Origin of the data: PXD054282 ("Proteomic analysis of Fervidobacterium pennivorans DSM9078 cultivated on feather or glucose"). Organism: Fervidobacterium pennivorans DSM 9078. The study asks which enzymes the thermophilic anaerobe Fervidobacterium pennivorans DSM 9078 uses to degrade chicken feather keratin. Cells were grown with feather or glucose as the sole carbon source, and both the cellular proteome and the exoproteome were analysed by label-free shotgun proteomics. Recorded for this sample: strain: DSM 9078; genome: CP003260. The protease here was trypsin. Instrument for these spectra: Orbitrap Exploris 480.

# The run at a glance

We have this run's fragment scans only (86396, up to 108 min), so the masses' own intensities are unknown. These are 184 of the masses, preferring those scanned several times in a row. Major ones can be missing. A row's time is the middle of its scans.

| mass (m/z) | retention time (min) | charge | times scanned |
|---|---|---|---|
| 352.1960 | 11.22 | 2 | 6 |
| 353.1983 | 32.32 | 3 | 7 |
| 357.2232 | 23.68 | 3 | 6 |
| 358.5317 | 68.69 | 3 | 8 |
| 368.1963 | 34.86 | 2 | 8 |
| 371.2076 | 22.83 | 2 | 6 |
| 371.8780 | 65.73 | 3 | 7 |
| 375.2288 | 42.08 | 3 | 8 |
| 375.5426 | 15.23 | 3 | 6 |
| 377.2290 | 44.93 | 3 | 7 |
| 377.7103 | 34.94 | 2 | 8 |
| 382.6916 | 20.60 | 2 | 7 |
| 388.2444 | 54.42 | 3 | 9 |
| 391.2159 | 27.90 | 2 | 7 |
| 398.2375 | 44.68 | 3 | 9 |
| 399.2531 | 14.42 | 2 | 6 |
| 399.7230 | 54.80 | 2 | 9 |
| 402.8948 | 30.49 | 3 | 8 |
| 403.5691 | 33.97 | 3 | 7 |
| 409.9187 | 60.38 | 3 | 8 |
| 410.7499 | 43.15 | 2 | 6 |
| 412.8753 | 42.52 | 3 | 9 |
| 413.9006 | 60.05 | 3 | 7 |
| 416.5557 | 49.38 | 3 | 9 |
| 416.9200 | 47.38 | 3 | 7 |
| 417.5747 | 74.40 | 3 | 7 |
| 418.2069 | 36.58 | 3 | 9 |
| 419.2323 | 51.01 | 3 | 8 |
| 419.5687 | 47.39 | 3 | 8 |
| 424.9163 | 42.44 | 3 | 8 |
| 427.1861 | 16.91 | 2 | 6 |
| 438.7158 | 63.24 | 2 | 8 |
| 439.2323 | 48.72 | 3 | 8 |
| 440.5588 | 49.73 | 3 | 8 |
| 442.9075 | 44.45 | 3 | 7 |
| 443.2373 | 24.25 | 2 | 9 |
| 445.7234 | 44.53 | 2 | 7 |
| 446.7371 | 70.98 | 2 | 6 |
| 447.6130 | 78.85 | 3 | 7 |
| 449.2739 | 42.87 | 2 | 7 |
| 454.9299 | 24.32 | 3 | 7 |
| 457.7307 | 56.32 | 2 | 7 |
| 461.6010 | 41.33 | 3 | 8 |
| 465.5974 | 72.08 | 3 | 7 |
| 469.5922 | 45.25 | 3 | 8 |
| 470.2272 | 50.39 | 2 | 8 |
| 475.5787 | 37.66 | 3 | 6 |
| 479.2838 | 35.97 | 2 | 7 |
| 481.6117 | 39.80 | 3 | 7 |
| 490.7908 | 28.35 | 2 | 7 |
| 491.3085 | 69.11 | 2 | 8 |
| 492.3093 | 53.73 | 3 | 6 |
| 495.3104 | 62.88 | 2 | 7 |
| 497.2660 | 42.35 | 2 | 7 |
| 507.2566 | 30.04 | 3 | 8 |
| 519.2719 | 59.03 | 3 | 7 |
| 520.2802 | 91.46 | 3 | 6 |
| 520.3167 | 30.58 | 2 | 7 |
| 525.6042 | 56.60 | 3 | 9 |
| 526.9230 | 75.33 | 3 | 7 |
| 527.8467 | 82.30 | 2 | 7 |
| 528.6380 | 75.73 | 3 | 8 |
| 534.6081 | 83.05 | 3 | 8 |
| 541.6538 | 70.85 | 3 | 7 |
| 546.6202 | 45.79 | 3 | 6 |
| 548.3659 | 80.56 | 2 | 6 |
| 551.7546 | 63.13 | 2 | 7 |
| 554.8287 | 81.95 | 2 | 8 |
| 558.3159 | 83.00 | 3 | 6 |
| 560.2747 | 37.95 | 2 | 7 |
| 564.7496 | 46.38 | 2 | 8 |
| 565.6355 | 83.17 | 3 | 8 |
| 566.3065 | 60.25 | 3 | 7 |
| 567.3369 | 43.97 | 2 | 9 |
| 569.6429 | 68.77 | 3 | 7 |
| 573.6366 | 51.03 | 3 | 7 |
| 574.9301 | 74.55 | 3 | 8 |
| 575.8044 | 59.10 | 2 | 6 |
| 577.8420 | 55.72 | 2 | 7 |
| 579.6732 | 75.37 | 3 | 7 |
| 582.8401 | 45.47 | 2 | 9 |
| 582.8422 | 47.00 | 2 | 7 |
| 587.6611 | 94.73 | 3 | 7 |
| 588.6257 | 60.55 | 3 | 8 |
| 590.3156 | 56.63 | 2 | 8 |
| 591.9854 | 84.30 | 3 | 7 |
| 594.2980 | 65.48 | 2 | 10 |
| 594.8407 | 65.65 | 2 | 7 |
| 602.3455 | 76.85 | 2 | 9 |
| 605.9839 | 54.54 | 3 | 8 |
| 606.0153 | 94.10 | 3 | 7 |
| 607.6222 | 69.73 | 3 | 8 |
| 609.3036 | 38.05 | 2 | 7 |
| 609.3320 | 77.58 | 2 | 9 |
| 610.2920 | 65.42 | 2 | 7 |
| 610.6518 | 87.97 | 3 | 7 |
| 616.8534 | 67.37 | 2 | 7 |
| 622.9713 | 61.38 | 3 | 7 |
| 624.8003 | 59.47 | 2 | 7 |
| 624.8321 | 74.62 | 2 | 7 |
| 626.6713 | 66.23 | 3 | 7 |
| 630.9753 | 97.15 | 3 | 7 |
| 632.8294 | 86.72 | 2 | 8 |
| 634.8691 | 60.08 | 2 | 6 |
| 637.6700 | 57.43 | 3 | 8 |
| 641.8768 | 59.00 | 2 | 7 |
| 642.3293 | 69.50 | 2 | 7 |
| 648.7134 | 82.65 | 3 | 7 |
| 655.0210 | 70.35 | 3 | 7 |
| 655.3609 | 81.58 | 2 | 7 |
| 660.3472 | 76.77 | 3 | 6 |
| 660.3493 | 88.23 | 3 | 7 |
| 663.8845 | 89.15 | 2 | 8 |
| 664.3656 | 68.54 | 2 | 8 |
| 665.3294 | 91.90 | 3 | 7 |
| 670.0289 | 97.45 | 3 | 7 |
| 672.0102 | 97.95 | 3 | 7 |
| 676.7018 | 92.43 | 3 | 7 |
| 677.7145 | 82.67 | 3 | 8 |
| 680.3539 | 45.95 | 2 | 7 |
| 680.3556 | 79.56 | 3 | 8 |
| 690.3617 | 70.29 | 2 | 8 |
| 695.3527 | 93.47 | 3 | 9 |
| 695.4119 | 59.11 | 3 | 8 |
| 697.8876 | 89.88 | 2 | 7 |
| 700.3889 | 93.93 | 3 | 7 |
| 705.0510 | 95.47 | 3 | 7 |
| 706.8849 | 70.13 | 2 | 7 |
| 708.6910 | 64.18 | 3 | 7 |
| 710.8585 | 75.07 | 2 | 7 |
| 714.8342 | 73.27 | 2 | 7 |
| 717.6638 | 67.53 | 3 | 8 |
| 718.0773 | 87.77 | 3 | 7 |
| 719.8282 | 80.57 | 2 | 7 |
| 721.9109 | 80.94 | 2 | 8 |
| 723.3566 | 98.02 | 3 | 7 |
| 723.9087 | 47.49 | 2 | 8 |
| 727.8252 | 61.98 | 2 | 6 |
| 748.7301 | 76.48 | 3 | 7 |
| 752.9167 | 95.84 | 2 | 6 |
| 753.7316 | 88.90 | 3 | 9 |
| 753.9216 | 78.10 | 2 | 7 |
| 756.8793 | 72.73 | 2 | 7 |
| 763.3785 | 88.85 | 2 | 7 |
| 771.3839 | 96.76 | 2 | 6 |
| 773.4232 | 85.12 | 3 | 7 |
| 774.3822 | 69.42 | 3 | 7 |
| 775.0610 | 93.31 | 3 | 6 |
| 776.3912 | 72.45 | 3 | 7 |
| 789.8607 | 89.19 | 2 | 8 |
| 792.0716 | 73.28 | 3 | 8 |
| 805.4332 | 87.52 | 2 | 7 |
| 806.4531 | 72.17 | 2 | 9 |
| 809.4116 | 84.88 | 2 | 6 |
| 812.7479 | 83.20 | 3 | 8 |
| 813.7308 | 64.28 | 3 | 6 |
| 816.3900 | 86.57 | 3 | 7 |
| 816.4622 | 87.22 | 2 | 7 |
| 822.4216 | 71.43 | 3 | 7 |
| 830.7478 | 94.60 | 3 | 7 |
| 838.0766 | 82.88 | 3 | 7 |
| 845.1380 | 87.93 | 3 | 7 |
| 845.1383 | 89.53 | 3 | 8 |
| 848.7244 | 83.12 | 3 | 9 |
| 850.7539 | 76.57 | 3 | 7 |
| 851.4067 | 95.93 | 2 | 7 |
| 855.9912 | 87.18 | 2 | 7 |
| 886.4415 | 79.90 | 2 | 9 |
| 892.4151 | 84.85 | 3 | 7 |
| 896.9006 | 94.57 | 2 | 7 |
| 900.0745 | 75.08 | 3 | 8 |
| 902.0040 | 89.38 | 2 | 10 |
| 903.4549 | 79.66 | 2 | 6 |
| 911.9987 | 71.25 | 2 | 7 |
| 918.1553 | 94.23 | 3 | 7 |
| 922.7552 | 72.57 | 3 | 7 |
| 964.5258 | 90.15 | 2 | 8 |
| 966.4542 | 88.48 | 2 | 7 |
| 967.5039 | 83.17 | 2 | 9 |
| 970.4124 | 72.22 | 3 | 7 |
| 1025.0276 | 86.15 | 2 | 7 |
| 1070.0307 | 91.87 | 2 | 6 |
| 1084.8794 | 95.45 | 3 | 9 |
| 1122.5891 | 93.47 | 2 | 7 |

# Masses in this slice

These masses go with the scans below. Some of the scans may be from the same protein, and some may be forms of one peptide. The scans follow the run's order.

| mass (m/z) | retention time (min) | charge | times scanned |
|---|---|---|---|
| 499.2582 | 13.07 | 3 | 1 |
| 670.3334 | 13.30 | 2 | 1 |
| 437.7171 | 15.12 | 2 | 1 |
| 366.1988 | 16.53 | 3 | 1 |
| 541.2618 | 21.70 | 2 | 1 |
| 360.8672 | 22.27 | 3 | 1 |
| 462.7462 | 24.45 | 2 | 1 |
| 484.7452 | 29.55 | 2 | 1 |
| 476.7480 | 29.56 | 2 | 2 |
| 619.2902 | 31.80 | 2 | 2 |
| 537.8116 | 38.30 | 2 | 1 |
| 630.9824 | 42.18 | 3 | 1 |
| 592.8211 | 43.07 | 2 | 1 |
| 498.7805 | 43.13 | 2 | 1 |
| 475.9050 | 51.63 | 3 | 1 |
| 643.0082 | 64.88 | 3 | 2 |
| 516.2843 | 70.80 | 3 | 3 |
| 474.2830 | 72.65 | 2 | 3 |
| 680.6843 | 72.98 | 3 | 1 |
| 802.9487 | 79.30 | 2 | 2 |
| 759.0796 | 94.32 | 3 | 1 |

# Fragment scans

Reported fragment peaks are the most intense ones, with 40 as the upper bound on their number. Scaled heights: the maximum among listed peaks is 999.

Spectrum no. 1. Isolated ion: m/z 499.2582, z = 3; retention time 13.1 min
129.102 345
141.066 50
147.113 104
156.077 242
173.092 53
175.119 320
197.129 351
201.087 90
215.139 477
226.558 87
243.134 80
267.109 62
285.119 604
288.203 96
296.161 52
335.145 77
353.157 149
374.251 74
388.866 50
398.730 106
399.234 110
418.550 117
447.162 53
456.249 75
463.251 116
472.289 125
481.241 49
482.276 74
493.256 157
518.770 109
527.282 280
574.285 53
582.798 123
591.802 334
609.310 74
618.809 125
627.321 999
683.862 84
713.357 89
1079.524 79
Candidates:
  ELAEQEREHAKR [99%]
From: Rubrerythrin diiron-binding domain-containing protein (Ferpe_1144, H9UCK2)
Peak assignments: internal AE-CO 173.092 | y1 175.119 | internal AE 201.087 | a2 215.139 | b2 243.134 | internal EH 267.109 | b3-H2O 296.161 | y3 374.251 | y6^2 398.730 | y10^3 418.550 | y7^2 463.251 | parent-H2O^3 493.256 | y8-NH3^2 518.770 | y8^2 527.282 | y9-H2O^2 582.798 | y9^2 591.802 | y10-NH3^2 618.809 | y10^2 627.321 | y11^2 683.862

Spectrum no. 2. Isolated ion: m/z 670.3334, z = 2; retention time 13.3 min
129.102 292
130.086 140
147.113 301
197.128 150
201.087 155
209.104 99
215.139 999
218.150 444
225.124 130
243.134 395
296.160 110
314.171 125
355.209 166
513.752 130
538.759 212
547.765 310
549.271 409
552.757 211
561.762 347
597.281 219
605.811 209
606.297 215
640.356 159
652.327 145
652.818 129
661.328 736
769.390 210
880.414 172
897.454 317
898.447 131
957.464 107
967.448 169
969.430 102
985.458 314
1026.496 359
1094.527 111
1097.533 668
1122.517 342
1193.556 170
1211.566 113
Relative to scan 1, this peptide measures about 156.10 Da lighter. The peaks in common include that scan's b2. Moved by the same mass, divided by the ion's charge: scan 1's y3 to 218.150 (y2 here), y9^2 to 513.752 (y8^2 here), y10^2 to 549.271 (y9^2 here), y11^2 to 605.811 (y10^2 here).
Candidates:
  ELAEQEREHAK [99%]
From: Rubrerythrin diiron-binding domain-containing protein (Ferpe_1144, H9UCK2)
Peak assignments: y1-H2O 129.102 | y1-NH3 130.086 | y1 147.113 | internal AE 201.087 | internal HA 209.104 | a2 215.139 | y2 218.150 | b2-H2O 225.124 | b2 243.134 | b3-H2O 296.160 | b3 314.171 | y3 355.209 | y8^2 513.752 | y9^2 549.271 | b9-H2O^2 552.757 | b9^2 561.762 | b10^2 597.281 | y10^2 605.811 | y5 640.356 | parent-H2O^2 661.328 | y6 769.390 | y7 897.454 | a8 957.464 | b8-H2O 967.448 | b8 985.458 | y8 1026.496 | a9 1094.527 | y9 1097.533 | b9 1122.517 | b10 1193.556

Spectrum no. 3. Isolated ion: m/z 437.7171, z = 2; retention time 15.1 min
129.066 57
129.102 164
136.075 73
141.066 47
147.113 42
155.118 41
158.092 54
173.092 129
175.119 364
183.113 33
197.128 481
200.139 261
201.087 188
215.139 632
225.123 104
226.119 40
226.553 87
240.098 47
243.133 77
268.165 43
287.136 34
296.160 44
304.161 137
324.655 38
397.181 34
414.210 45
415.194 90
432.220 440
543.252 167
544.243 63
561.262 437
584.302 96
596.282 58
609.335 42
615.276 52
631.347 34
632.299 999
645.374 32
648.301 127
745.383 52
Compared with scan 2, this peptide measures about 465.23 Da lighter. Recurring here: scan 2's b2. Shifted by that mass: scan 2's y5 to 175.119 (y1 here), y6 to 304.161 (y2 here), y7 to 432.220 (y3 here), y8 to 561.262 (y4 here), y9 to 632.299 (y5 here).
Candidates:
  ELAEQER [99%]
From: Rubrerythrin diiron-binding domain-containing protein (Ferpe_1144, H9UCK2)
Peak assignments: y1-NH3 158.092 | internal AE-CO 173.092 | y1 175.119 | internal AE 201.087 | a2 215.139 | b2-H2O 225.123 | b2 243.133 | y2-NH3 287.136 | b3-H2O 296.160 | y2 304.161 | y3-H2O 414.210 | y3-NH3 415.194 | y3 432.220 | y4-H2O 543.252 | y4 561.262 | y5-NH3 615.276 | y5 632.299 | y6 745.383

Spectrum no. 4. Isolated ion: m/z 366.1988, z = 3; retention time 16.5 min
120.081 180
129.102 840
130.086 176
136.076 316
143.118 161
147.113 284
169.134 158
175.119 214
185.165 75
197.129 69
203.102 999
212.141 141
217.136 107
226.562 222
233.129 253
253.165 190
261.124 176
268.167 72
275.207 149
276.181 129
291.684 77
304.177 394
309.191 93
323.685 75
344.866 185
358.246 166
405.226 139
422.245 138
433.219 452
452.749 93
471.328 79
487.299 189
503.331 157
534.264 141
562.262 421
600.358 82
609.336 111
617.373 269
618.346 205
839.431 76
Candidates:
  RFEELM[Oxidation]KK [85%]
  RFEEIM[Oxidation]KK [15%]
The I/L forms fit the peaks equally well.
From: Rubrerythrin diiron-binding domain-containing protein (Ferpe_1144, H9UCK2)
Peak assignments for the first candidate: immonium F 120.081 | y1-H2O 129.102 | y1-NH3 130.086 | y1 147.113 | y4^2 268.167 | y2 275.207 | a2 276.181 | b2 304.177 | y5-H2O^2 323.685 | parent-CH4SO^3 344.866 | y3-CH4SO 358.246 | a3 405.226 | y3 422.245 | b3 433.219 | y4-CH4SO 471.328 | a4 534.264 | b4 562.262

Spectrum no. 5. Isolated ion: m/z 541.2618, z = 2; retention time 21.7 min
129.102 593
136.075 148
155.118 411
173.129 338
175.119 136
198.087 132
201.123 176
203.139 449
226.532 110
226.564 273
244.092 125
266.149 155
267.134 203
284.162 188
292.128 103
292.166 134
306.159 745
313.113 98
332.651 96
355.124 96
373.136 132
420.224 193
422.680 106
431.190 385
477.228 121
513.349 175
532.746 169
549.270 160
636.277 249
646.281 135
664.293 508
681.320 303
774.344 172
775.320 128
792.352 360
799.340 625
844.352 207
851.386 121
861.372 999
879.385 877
Candidates:
  KYQEDQSLA [99%]
From: Rubrerythrin diiron-binding domain-containing protein (Ferpe_1144, H9UCK2)
Peak assignments: immonium Y 136.075 | internal SL-CO 173.129 | internal SL 201.123 | y2 203.139 | internal DQ 244.092 | internal YQ 292.128 | b2 292.166 | b5^2 332.651 | internal QED-H2O 355.124 | internal QED 373.136 | b3 420.224 | b7-H2O^2 431.190 | parent-NH3^2 532.746 | b4 549.270 | b5-H2O 646.281 | b5 664.293 | b6-H2O 774.344 | b6-NH3 775.320 | b6 792.352 | a7 851.386 | b7-H2O 861.372 | b7 879.385

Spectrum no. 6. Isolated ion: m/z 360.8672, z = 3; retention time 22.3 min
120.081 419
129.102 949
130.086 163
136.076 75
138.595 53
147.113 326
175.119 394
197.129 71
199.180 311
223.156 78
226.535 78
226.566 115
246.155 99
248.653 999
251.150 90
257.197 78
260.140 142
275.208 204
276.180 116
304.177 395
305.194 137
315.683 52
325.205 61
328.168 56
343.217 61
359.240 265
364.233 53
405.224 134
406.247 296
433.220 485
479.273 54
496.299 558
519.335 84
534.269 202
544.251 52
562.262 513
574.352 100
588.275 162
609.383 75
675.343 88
Against scan 4, this peptide measures about 15.99 Da lighter. Shared peaks include that scan's b2, b3, b4, y1 and y2. Moved by the same mass: scan 4's y3 to 406.247.
Candidates:
  RFEELMKK [85%]
  RFEEIMKK [15%]
The I/L forms fit the peaks equally well.
From: Rubrerythrin diiron-binding domain-containing protein (Ferpe_1144, H9UCK2)
Peak assignments for the first candidate: immonium F 120.081 | y1-H2O 129.102 | y1-NH3 130.086 | y1 147.113 | y2-H2O 257.197 | y2 275.208 | a2 276.180 | b2 304.177 | y5-H2O^2 315.683 | a3 405.224 | y3 406.247 | b3 433.220 | y4 519.335 | a4 534.269 | b4-H2O 544.251 | b4 562.262 | b5 675.343

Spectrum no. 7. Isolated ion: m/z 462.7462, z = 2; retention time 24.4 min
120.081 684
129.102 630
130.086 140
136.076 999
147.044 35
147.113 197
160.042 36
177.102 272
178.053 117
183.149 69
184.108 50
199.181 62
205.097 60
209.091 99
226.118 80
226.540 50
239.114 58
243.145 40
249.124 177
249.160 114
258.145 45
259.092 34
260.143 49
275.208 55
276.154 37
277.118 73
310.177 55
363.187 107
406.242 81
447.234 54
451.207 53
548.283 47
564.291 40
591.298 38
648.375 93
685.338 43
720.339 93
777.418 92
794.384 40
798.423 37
Compared with scan 6, this peptide measures about 156.10 Da lighter. Recurring here: scan 6's y1 and y2. Moved by the same mass: scan 6's b3 to 277.118 (b2 here).
Candidates:
  FEELMKK [85%]
  FEEIMKK [15%]
The I/L forms fit the peaks equally well.
From: Rubrerythrin diiron-binding domain-containing protein (Ferpe_1144, H9UCK2)
Peak assignments for the first candidate: immonium F 120.081 | y1-H2O 129.102 | y1-NH3 130.086 | y1 147.113 | a2 249.124 | y2 275.208 | b2 277.118 | y5 648.375 | y6 777.418

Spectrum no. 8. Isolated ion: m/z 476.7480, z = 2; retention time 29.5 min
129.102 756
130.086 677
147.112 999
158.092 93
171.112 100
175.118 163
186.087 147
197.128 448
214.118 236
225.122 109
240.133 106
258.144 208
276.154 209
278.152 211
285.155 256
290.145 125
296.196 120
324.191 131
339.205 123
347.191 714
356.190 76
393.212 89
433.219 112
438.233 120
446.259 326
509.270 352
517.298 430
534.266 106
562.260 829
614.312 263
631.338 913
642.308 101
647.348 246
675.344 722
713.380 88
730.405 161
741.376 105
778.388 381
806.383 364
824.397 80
Compared with scan 6, the neutral mass is about 128.10 Da lighter. Recurring here: that scan's b3, b4, b5 and y1. Moved by the same mass: scan 6's y3 to 278.152 (y2 here).
Candidates:
  RFEELMK [85%]
  RFEEIMK [15%]
The I/L forms fit the peaks equally well.
From: Rubrerythrin diiron-binding domain-containing protein (Ferpe_1144, H9UCK2)
Peak assignments for the first candidate: y1-H2O 129.102 | y1-NH3 130.086 | y1 147.112 | y2 278.152 | b3 433.219 | a4 534.266 | b4 562.260 | a5 647.348 | b5 675.344 | a6 778.388 | b6 806.383

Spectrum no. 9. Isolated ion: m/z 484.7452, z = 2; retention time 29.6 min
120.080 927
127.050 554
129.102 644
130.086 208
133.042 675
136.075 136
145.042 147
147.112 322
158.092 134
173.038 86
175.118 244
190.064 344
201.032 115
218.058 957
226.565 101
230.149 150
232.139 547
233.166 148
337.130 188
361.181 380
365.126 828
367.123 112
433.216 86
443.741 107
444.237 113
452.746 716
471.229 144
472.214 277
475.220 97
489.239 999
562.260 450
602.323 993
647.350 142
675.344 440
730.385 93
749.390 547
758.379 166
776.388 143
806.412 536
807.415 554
Relative to scan 8, the neutral mass is about 15.99 Da heavier. The peaks in common include that scan's b3, b4, b5 and y1.
Candidates:
  RFEELM[Oxidation]K [85%]
  RFEEIM[Oxidation]K [15%]
The I/L forms fit the peaks equally well.
From: Rubrerythrin diiron-binding domain-containing protein (Ferpe_1144, H9UCK2)
Peak assignments for the first candidate: immonium F 120.080 | y1-H2O 129.102 | y1-NH3 130.086 | y1 147.112 | y2-CH4SO 230.149 | b3 433.216 | parent-CH4SO^2 452.746 | b4 562.260 | a5 647.350 | b5 675.344 | b6-CH4SO 758.379
Another precursor seems to contribute: C[Carbamidomethyl]GFIQEGR/2 at m/z 483.72, with y1 175.118 | b2 218.058 | y2 232.139 | y3 361.181 | b3 365.126 | y4 489.239 | y5 602.323 | y6 749.390 | y7 806.412

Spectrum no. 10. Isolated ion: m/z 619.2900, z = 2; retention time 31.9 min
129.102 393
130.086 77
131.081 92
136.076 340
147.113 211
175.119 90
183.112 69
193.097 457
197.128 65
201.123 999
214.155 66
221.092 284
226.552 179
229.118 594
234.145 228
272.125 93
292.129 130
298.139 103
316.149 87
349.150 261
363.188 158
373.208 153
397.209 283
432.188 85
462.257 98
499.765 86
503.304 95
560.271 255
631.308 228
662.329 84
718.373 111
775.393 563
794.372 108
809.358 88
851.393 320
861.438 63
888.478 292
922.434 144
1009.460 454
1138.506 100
Candidates:
  VESAGYAYYSK [99%]
From: Rubrerythrin diiron-binding domain-containing protein (Ferpe_1144, H9UCK2)
Peak assignments: y1-H2O 129.102 | y1-NH3 130.086 | immonium Y 136.076 | y1 147.113 | a2 201.123 | b2 229.118 | y2 234.145 | internal AGY 292.129 | b3-H2O 298.139 | b3 316.149 | y3 397.209 | y4 560.271 | y5 631.308 | y6 794.372 | y7 851.393 | y8 922.434 | y9 1009.460 | y10 1138.506
Another precursor seems to contribute: GYQIGGAQVSEK/2 at m/z 618.81, with b2 221.092 | b3 349.150 | y3 363.188 | y4 462.257 | y7 718.373 | y8 775.393 | y9 888.478

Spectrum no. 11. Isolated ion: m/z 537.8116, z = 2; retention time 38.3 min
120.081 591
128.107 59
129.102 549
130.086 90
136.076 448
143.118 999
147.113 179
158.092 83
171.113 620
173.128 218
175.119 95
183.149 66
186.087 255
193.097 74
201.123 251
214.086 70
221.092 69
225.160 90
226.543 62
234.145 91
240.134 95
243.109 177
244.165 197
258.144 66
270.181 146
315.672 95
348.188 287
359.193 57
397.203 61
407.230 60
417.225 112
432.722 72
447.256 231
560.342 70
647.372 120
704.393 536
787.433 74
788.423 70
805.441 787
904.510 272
Candidates:
  LSEKATGQLK [50%]
From: a variant or close relative of Rubrerythrin diiron-binding domain-containing protein (Ferpe_1144, H9UCK2), if the peptide is right
Peak assignments: y1-H2O 129.102 | y1-NH3 130.086 | y1 147.113 | a2 173.128 | b2 201.123 | b6^2 315.672

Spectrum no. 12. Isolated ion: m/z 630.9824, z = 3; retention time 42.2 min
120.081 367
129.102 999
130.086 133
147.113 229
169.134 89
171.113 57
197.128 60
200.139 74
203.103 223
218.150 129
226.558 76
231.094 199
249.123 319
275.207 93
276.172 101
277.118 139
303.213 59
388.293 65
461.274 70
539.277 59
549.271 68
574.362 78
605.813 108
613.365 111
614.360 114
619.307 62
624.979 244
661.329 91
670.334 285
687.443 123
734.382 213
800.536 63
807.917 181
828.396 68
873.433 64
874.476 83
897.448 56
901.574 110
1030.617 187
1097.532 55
Compared with scan 2, this peptide measures about 551.27 Da heavier. The peaks in common include that scan's y1, y2, y7, y9, y9^2 and y10^2.
Candidates:
  EFFKELAEQEREHAK [99%]
From: Rubrerythrin diiron-binding domain-containing protein (Ferpe_1144, H9UCK2)
Peak assignments: immonium F 120.081 | y1-H2O 129.102 | y1-NH3 130.086 | y1 147.113 | y2-H2O 200.139 | y2 218.150 | a2 249.123 | internal FK 276.172 | b2 277.118 | y9^2 549.271 | y10^2 605.813 | parent-H2O^3 624.979 | y11-H2O^2 661.329 | y11^2 670.334 | y12^2 734.382 | y13^2 807.917 | b13-H2O^2 828.396 | y7 897.448 | y9 1097.532

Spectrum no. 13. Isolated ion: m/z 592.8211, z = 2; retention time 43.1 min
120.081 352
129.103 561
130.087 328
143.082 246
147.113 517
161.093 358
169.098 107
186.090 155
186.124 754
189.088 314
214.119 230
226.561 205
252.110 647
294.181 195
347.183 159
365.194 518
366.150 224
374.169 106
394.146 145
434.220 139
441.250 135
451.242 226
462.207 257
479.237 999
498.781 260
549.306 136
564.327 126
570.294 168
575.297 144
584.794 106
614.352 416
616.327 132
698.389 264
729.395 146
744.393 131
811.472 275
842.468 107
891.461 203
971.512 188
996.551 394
Candidates:
  STGQLKEFFK [99%]
From: Rubrerythrin diiron-binding domain-containing protein (Ferpe_1144, H9UCK2)
Peak assignments: immonium F 120.081 | y1-H2O 129.103 | y1-NH3 130.087 | y1 147.113 | a2 161.093 | b2 189.088 | y2 294.181 | b4 374.169 | y3 441.250 | y8^2 498.781 | y9^2 549.306 | y4 570.294 | y5 698.389 | b7 744.393 | y6 811.472 | b8 891.461 | y8 996.551

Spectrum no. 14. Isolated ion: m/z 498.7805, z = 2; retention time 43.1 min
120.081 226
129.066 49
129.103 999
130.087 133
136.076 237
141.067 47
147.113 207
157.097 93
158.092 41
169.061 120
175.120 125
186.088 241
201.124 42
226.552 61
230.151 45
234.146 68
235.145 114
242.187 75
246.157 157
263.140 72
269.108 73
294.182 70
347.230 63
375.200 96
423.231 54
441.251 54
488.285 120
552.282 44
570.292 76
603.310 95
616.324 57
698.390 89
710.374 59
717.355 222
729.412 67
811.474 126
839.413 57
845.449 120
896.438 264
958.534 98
Relative to scan 13, the neutral mass is about 188.08 Da lighter. Recurring here: scan 13's y1, y2, y3, y4, y5 and y6. Shifted by that mass: scan 13's b4 to 186.088 (b2 here).
Candidates:
  GQLKEFFK [99%]
From: Rubrerythrin diiron-binding domain-containing protein (Ferpe_1144, H9UCK2)
Peak assignments: immonium F 120.081 | y1-H2O 129.103 | y1-NH3 130.087 | y1 147.113 | a2 158.092 | b2-NH3 169.061 | b2 186.088 | y2 294.182 | y3 441.251 | y4-H2O 552.282 | y4 570.292 | y5 698.390 | y6 811.474

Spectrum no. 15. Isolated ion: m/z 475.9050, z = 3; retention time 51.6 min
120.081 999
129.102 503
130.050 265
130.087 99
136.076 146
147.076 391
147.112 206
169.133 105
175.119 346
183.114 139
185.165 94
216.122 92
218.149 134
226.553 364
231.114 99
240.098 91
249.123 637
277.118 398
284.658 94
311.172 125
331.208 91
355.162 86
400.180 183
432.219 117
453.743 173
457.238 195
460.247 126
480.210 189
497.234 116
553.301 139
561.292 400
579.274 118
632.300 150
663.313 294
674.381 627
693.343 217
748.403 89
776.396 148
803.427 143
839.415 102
Against scan 12, this peptide measures about 465.23 Da lighter. Shared peaks include scan 12's b2. Moved by the same mass: that scan's y7 to 432.219 (y3 here), y9 to 632.300 (y5 here).
Candidates:
  EFFKELAEQER [60%]
From: Rubrerythrin diiron-binding domain-containing protein (Ferpe_1144, H9UCK2), if the peptide is right
Peak assignments: immonium F 120.081 | y1 175.119 | a2 249.123 | b2 277.118 | y3 432.219 | y5 632.300 | b5-H2O 663.313 | b6-H2O 776.396

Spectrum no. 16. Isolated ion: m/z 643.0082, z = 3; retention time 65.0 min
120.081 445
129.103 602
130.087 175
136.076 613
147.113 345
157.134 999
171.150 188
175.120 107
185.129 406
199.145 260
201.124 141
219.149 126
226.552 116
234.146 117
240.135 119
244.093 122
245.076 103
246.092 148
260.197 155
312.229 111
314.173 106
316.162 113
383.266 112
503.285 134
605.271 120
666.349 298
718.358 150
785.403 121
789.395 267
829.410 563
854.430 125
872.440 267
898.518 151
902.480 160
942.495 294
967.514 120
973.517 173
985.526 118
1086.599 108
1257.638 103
Candidates:
  AIEVEKDSIIYYNEIK [99%]
From: Rubrerythrin diiron-binding domain-containing protein (Ferpe_1144, H9UCK2)
Peak assignments: y1-H2O 129.103 | y1-NH3 130.087 | immonium Y 136.076 | y1 147.113 | a2 157.134 | b2 185.129 | internal SI 201.124 | internal NE 244.093 | y2 260.197 | b3 314.173 | y4 503.285 | y5 666.349 | b7 785.403 | y6 829.410 | b8-H2O 854.430 | b8 872.440 | y7 942.495 | b9-H2O 967.514 | b9 985.526 | y10 1257.638
Another precursor seems to contribute: VVIAIALSC[Carbamidomethyl]NPK/2 at m/z 642.87, with b2 199.145 | b3 312.229 | b4 383.266 | y5 605.271 | y6 718.358 | y7 789.395 | y8 902.480 | y9 973.517 | y10 1086.599

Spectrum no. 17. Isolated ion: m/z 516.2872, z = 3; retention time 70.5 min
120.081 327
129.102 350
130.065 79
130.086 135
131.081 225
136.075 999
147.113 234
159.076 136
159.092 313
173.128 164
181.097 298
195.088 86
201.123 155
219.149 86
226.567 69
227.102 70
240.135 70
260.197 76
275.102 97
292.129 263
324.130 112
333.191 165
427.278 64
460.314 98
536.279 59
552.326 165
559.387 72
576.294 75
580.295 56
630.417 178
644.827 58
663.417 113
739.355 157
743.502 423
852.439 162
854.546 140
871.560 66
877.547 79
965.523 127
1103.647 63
Candidates:
  NETVPETIFGALKK [85%]
From: Rubrerythrin diiron-binding domain-containing protein (Ferpe_1144, H9UCK2)
Peak assignments: immonium F 120.081 | y1-H2O 129.102 | y1-NH3 130.086 | y1 147.113 | y10^2 552.326 | y6 663.417 | y8 877.547 | y10 1103.647

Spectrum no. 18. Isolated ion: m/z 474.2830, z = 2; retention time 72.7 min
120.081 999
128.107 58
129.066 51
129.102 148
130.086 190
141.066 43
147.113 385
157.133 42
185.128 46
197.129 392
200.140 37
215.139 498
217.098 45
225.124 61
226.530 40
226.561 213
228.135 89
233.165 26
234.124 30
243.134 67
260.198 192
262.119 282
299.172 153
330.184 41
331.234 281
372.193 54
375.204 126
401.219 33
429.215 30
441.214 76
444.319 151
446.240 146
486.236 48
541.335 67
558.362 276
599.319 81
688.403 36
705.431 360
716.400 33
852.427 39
Candidates:
  ELFNIAIK [99%]
From: Rubrerythrin diiron-binding domain-containing protein (Ferpe_1144, H9UCK2)
Peak assignments: immonium F 120.081 | y1-H2O 129.102 | y1-NH3 130.086 | y1 147.113 | internal IA-CO 157.133 | internal IA 185.128 | internal NI-CO 200.140 | a2 215.139 | b2-H2O 225.124 | internal NI 228.135 | internal FN-CO 234.124 | b2 243.134 | y2 260.198 | internal FN 262.119 | internal NIA 299.172 | y3 331.234 | b3-H2O 372.193 | internal LFN 375.204 | y4 444.319 | internal FNIA 446.240 | b4-H2O 486.236 | y5-NH3 541.335 | y5 558.362 | b5-H2O 599.319 | y6-NH3 688.403 | y6 705.431

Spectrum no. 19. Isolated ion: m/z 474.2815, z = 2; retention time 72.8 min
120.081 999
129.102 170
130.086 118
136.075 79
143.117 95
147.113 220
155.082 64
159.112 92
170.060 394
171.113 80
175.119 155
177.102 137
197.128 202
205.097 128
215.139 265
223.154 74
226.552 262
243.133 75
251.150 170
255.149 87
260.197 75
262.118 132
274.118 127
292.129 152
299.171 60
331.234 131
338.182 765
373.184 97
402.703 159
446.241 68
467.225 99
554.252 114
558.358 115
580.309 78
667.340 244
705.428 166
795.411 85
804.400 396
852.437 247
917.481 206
Same precursor as scan 18 and at about the same time. The peaks in common include scan 18's b2, y1, y2, y3, y5 and y6.
Candidates:
  ELFNIAIK [99%]
From: Rubrerythrin diiron-binding domain-containing protein (Ferpe_1144, H9UCK2)
Peak assignments: immonium F 120.081 | y1-H2O 129.102 | y1-NH3 130.086 | y1 147.113 | a2 215.139 | b2 243.133 | y2 260.197 | internal NIA 299.171 | y3 331.234 | internal FNIA 446.241 | y5 558.358 | y6 705.428
Another precursor seems to contribute: LGFSVIHLTDYR/3 at m/z 474.26, with b2 171.113 | y1 175.119 | y2 338.182 | y4 554.252 | y5 667.340 | y6 804.400 | y7 917.481

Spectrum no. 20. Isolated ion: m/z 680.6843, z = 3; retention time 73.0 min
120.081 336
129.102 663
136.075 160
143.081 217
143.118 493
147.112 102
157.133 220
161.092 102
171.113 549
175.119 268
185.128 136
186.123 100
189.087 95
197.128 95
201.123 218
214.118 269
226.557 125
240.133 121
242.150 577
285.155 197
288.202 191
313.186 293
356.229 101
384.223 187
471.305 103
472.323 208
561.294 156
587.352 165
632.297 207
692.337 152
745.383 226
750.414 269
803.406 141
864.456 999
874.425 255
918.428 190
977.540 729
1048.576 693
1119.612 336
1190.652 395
Compared with scan 3, this peptide measures about 1165.61 Da heavier. Recurring here: that scan's y1, y5 and y6.
Candidates:
  STGQLKEFFKELAEQER [90%]
From: Rubrerythrin diiron-binding domain-containing protein (Ferpe_1144, H9UCK2)
Peak assignments: immonium F 120.081 | a2 161.092 | y1 175.119 | b2 189.087 | y5 632.297 | y6 745.383 | y7 874.425
Another precursor seems to contribute: AVAAAINYDALIR/2 at m/z 680.88, with b2 171.113 | b3 242.150 | y2 288.202 | b4 313.186 | b5 384.223 | y4 472.323 | y5 587.352 | y6 750.414 | y7 864.456 | y8 977.540 | y9 1048.576 | y10 1119.612 | y11 1190.652

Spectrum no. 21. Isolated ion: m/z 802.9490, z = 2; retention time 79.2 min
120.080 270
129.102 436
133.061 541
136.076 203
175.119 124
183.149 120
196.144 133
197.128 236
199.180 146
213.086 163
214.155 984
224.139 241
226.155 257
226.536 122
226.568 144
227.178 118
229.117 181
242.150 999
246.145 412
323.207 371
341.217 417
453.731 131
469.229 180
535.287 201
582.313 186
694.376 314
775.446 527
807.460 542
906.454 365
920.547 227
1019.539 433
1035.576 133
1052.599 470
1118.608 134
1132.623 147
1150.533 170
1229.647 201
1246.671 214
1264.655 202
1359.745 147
Candidates:
  QIVPDPKPIEEIIN [90%]
From: Rubrerythrin diiron-binding domain-containing protein (Ferpe_1144, H9UCK2)
Peak assignments: y1 133.061 | internal VP 197.128 | internal PD 213.086 | a2 214.155 | b2-H2O 224.139 | internal PK 226.155 | y2-NH3 229.117 | b2 242.150 | y2 246.145 | b3-H2O 323.207 | b3 341.217 | internal PIEE 469.229 | b5-H2O 535.287 | internal PIEEI 582.313 | internal PKPIEE 694.376 | y9-NH3 1035.576 | y9 1052.599 | b11-NH3 1229.647 | b11 1246.671 | b12 1359.745

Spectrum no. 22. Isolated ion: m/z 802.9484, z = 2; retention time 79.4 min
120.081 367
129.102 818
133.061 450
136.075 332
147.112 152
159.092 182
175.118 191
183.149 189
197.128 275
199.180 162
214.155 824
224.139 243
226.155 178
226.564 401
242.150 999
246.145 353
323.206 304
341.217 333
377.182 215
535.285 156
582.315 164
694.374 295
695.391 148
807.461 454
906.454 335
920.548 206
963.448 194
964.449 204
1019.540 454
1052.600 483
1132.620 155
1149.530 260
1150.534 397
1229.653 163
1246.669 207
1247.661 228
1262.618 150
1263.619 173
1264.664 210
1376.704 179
The same precursor as scan 21 and at about the same time. The peaks in common include that scan's b2, b3, b11, y1, y2 and y9.
Candidates:
  QIVPDPKPIEEIIN [90%]
From: Rubrerythrin diiron-binding domain-containing protein (Ferpe_1144, H9UCK2)
Peak assignments: y1 133.061 | internal VP 197.128 | a2 214.155 | b2-H2O 224.139 | internal PK 226.155 | b2 242.150 | y2 246.145 | b3-H2O 323.206 | b3 341.217 | b5-H2O 535.285 | internal PIEEI 582.315 | internal PKPIEE 694.374 | y9 1052.600 | b11 1246.669 | y11-NH3 1247.661

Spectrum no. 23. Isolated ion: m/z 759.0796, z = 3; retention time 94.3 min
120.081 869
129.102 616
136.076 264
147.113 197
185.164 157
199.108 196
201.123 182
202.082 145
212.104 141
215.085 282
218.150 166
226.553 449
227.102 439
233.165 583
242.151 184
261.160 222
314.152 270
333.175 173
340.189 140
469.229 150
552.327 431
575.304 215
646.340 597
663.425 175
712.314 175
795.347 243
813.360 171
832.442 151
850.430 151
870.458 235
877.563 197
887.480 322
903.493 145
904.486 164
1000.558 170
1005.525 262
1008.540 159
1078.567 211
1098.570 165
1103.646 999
Relative to scan 17, this peptide measures about 728.38 Da heavier. The peaks in common include that scan's y1, y6, y10 and y10^2.
Candidates:
  IFPEIENETVPETIFGALKK [90%]
From: Rubrerythrin diiron-binding domain-containing protein (Ferpe_1144, H9UCK2)
Peak assignments: immonium F 120.081 | y1-H2O 129.102 | y1 147.113 | a2 233.165 | internal GAL 242.151 | b2 261.160 | internal PEI 340.189 | internal PEIE 469.229 | y10^2 552.327 | y6 663.425 | internal PEIENE 712.314 | y10 1103.646

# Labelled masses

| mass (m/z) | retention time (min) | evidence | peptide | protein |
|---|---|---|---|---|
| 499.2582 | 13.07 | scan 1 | ELAEQEREHAKR | Rubrerythrin diiron-binding domain-containing protein (H9UCK2) |
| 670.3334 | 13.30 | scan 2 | ELAEQEREHAK | Rubrerythrin diiron-binding domain-containing protein (H9UCK2) |
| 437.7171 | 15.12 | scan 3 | ELAEQER | Rubrerythrin diiron-binding domain-containing protein (H9UCK2) |
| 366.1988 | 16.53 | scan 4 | RFEELM[Oxidation]KK | Rubrerythrin diiron-binding domain-containing protein (H9UCK2) |
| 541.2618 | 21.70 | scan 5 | KYQEDQSLA | Rubrerythrin diiron-binding domain-containing protein (H9UCK2) |
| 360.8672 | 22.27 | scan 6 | RFEELMKK | Rubrerythrin diiron-binding domain-containing protein (H9UCK2) |
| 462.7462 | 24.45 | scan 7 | FEELMKK | Rubrerythrin diiron-binding domain-containing protein (H9UCK2) |
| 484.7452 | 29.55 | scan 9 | RFEELM[Oxidation]K | Rubrerythrin diiron-binding domain-containing protein (H9UCK2) |
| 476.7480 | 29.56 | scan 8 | RFEELMK | Rubrerythrin diiron-binding domain-containing protein (H9UCK2) |
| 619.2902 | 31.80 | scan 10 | VESAGYAYYSK | Rubrerythrin diiron-binding domain-containing protein (H9UCK2) |
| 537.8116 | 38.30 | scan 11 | LSEKATGQLK (uncertain) | a variant or close relative of Rubrerythrin diiron-binding domain-containing protein (H9UCK2), if the peptide is right |
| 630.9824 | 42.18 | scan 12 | EFFKELAEQEREHAK | Rubrerythrin diiron-binding domain-containing protein (H9UCK2) |
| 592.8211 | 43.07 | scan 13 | STGQLKEFFK | Rubrerythrin diiron-binding domain-containing protein (H9UCK2) |
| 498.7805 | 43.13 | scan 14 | GQLKEFFK | Rubrerythrin diiron-binding domain-containing protein (H9UCK2) |
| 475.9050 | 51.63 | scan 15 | EFFKELAEQER (uncertain) | Rubrerythrin diiron-binding domain-containing protein (H9UCK2), if the peptide is right |
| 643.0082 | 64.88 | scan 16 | AIEVEKDSIIYYNEIK | Rubrerythrin diiron-binding domain-containing protein (H9UCK2) |
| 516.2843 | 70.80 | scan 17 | NETVPETIFGALKK | Rubrerythrin diiron-binding domain-containing protein (H9UCK2) |
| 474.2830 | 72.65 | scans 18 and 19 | ELFNIAIK | Rubrerythrin diiron-binding domain-containing protein (H9UCK2) |
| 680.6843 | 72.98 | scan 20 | STGQLKEFFKELAEQER | Rubrerythrin diiron-binding domain-containing protein (H9UCK2) |
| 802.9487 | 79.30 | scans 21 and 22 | QIVPDPKPIEEIIN | Rubrerythrin diiron-binding domain-containing protein (H9UCK2) |
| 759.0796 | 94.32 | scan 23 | IFPEIENETVPETIFGALKK | Rubrerythrin diiron-binding domain-containing protein (H9UCK2) |

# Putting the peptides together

- Scans 1, 2, 3, 4, 5, 6, 7, 8, 9, 10, 12, 13, 14, 16, 17, 18, 19, 20, 21, 22 and 23: 17 peptides of Rubrerythrin diiron-binding domain-containing protein (Ferpe_1144, H9UCK2). These scans cover residues 5-23, 28-64 and 83-132 of its 159 residues. Scans 11 and 15 may belong here too.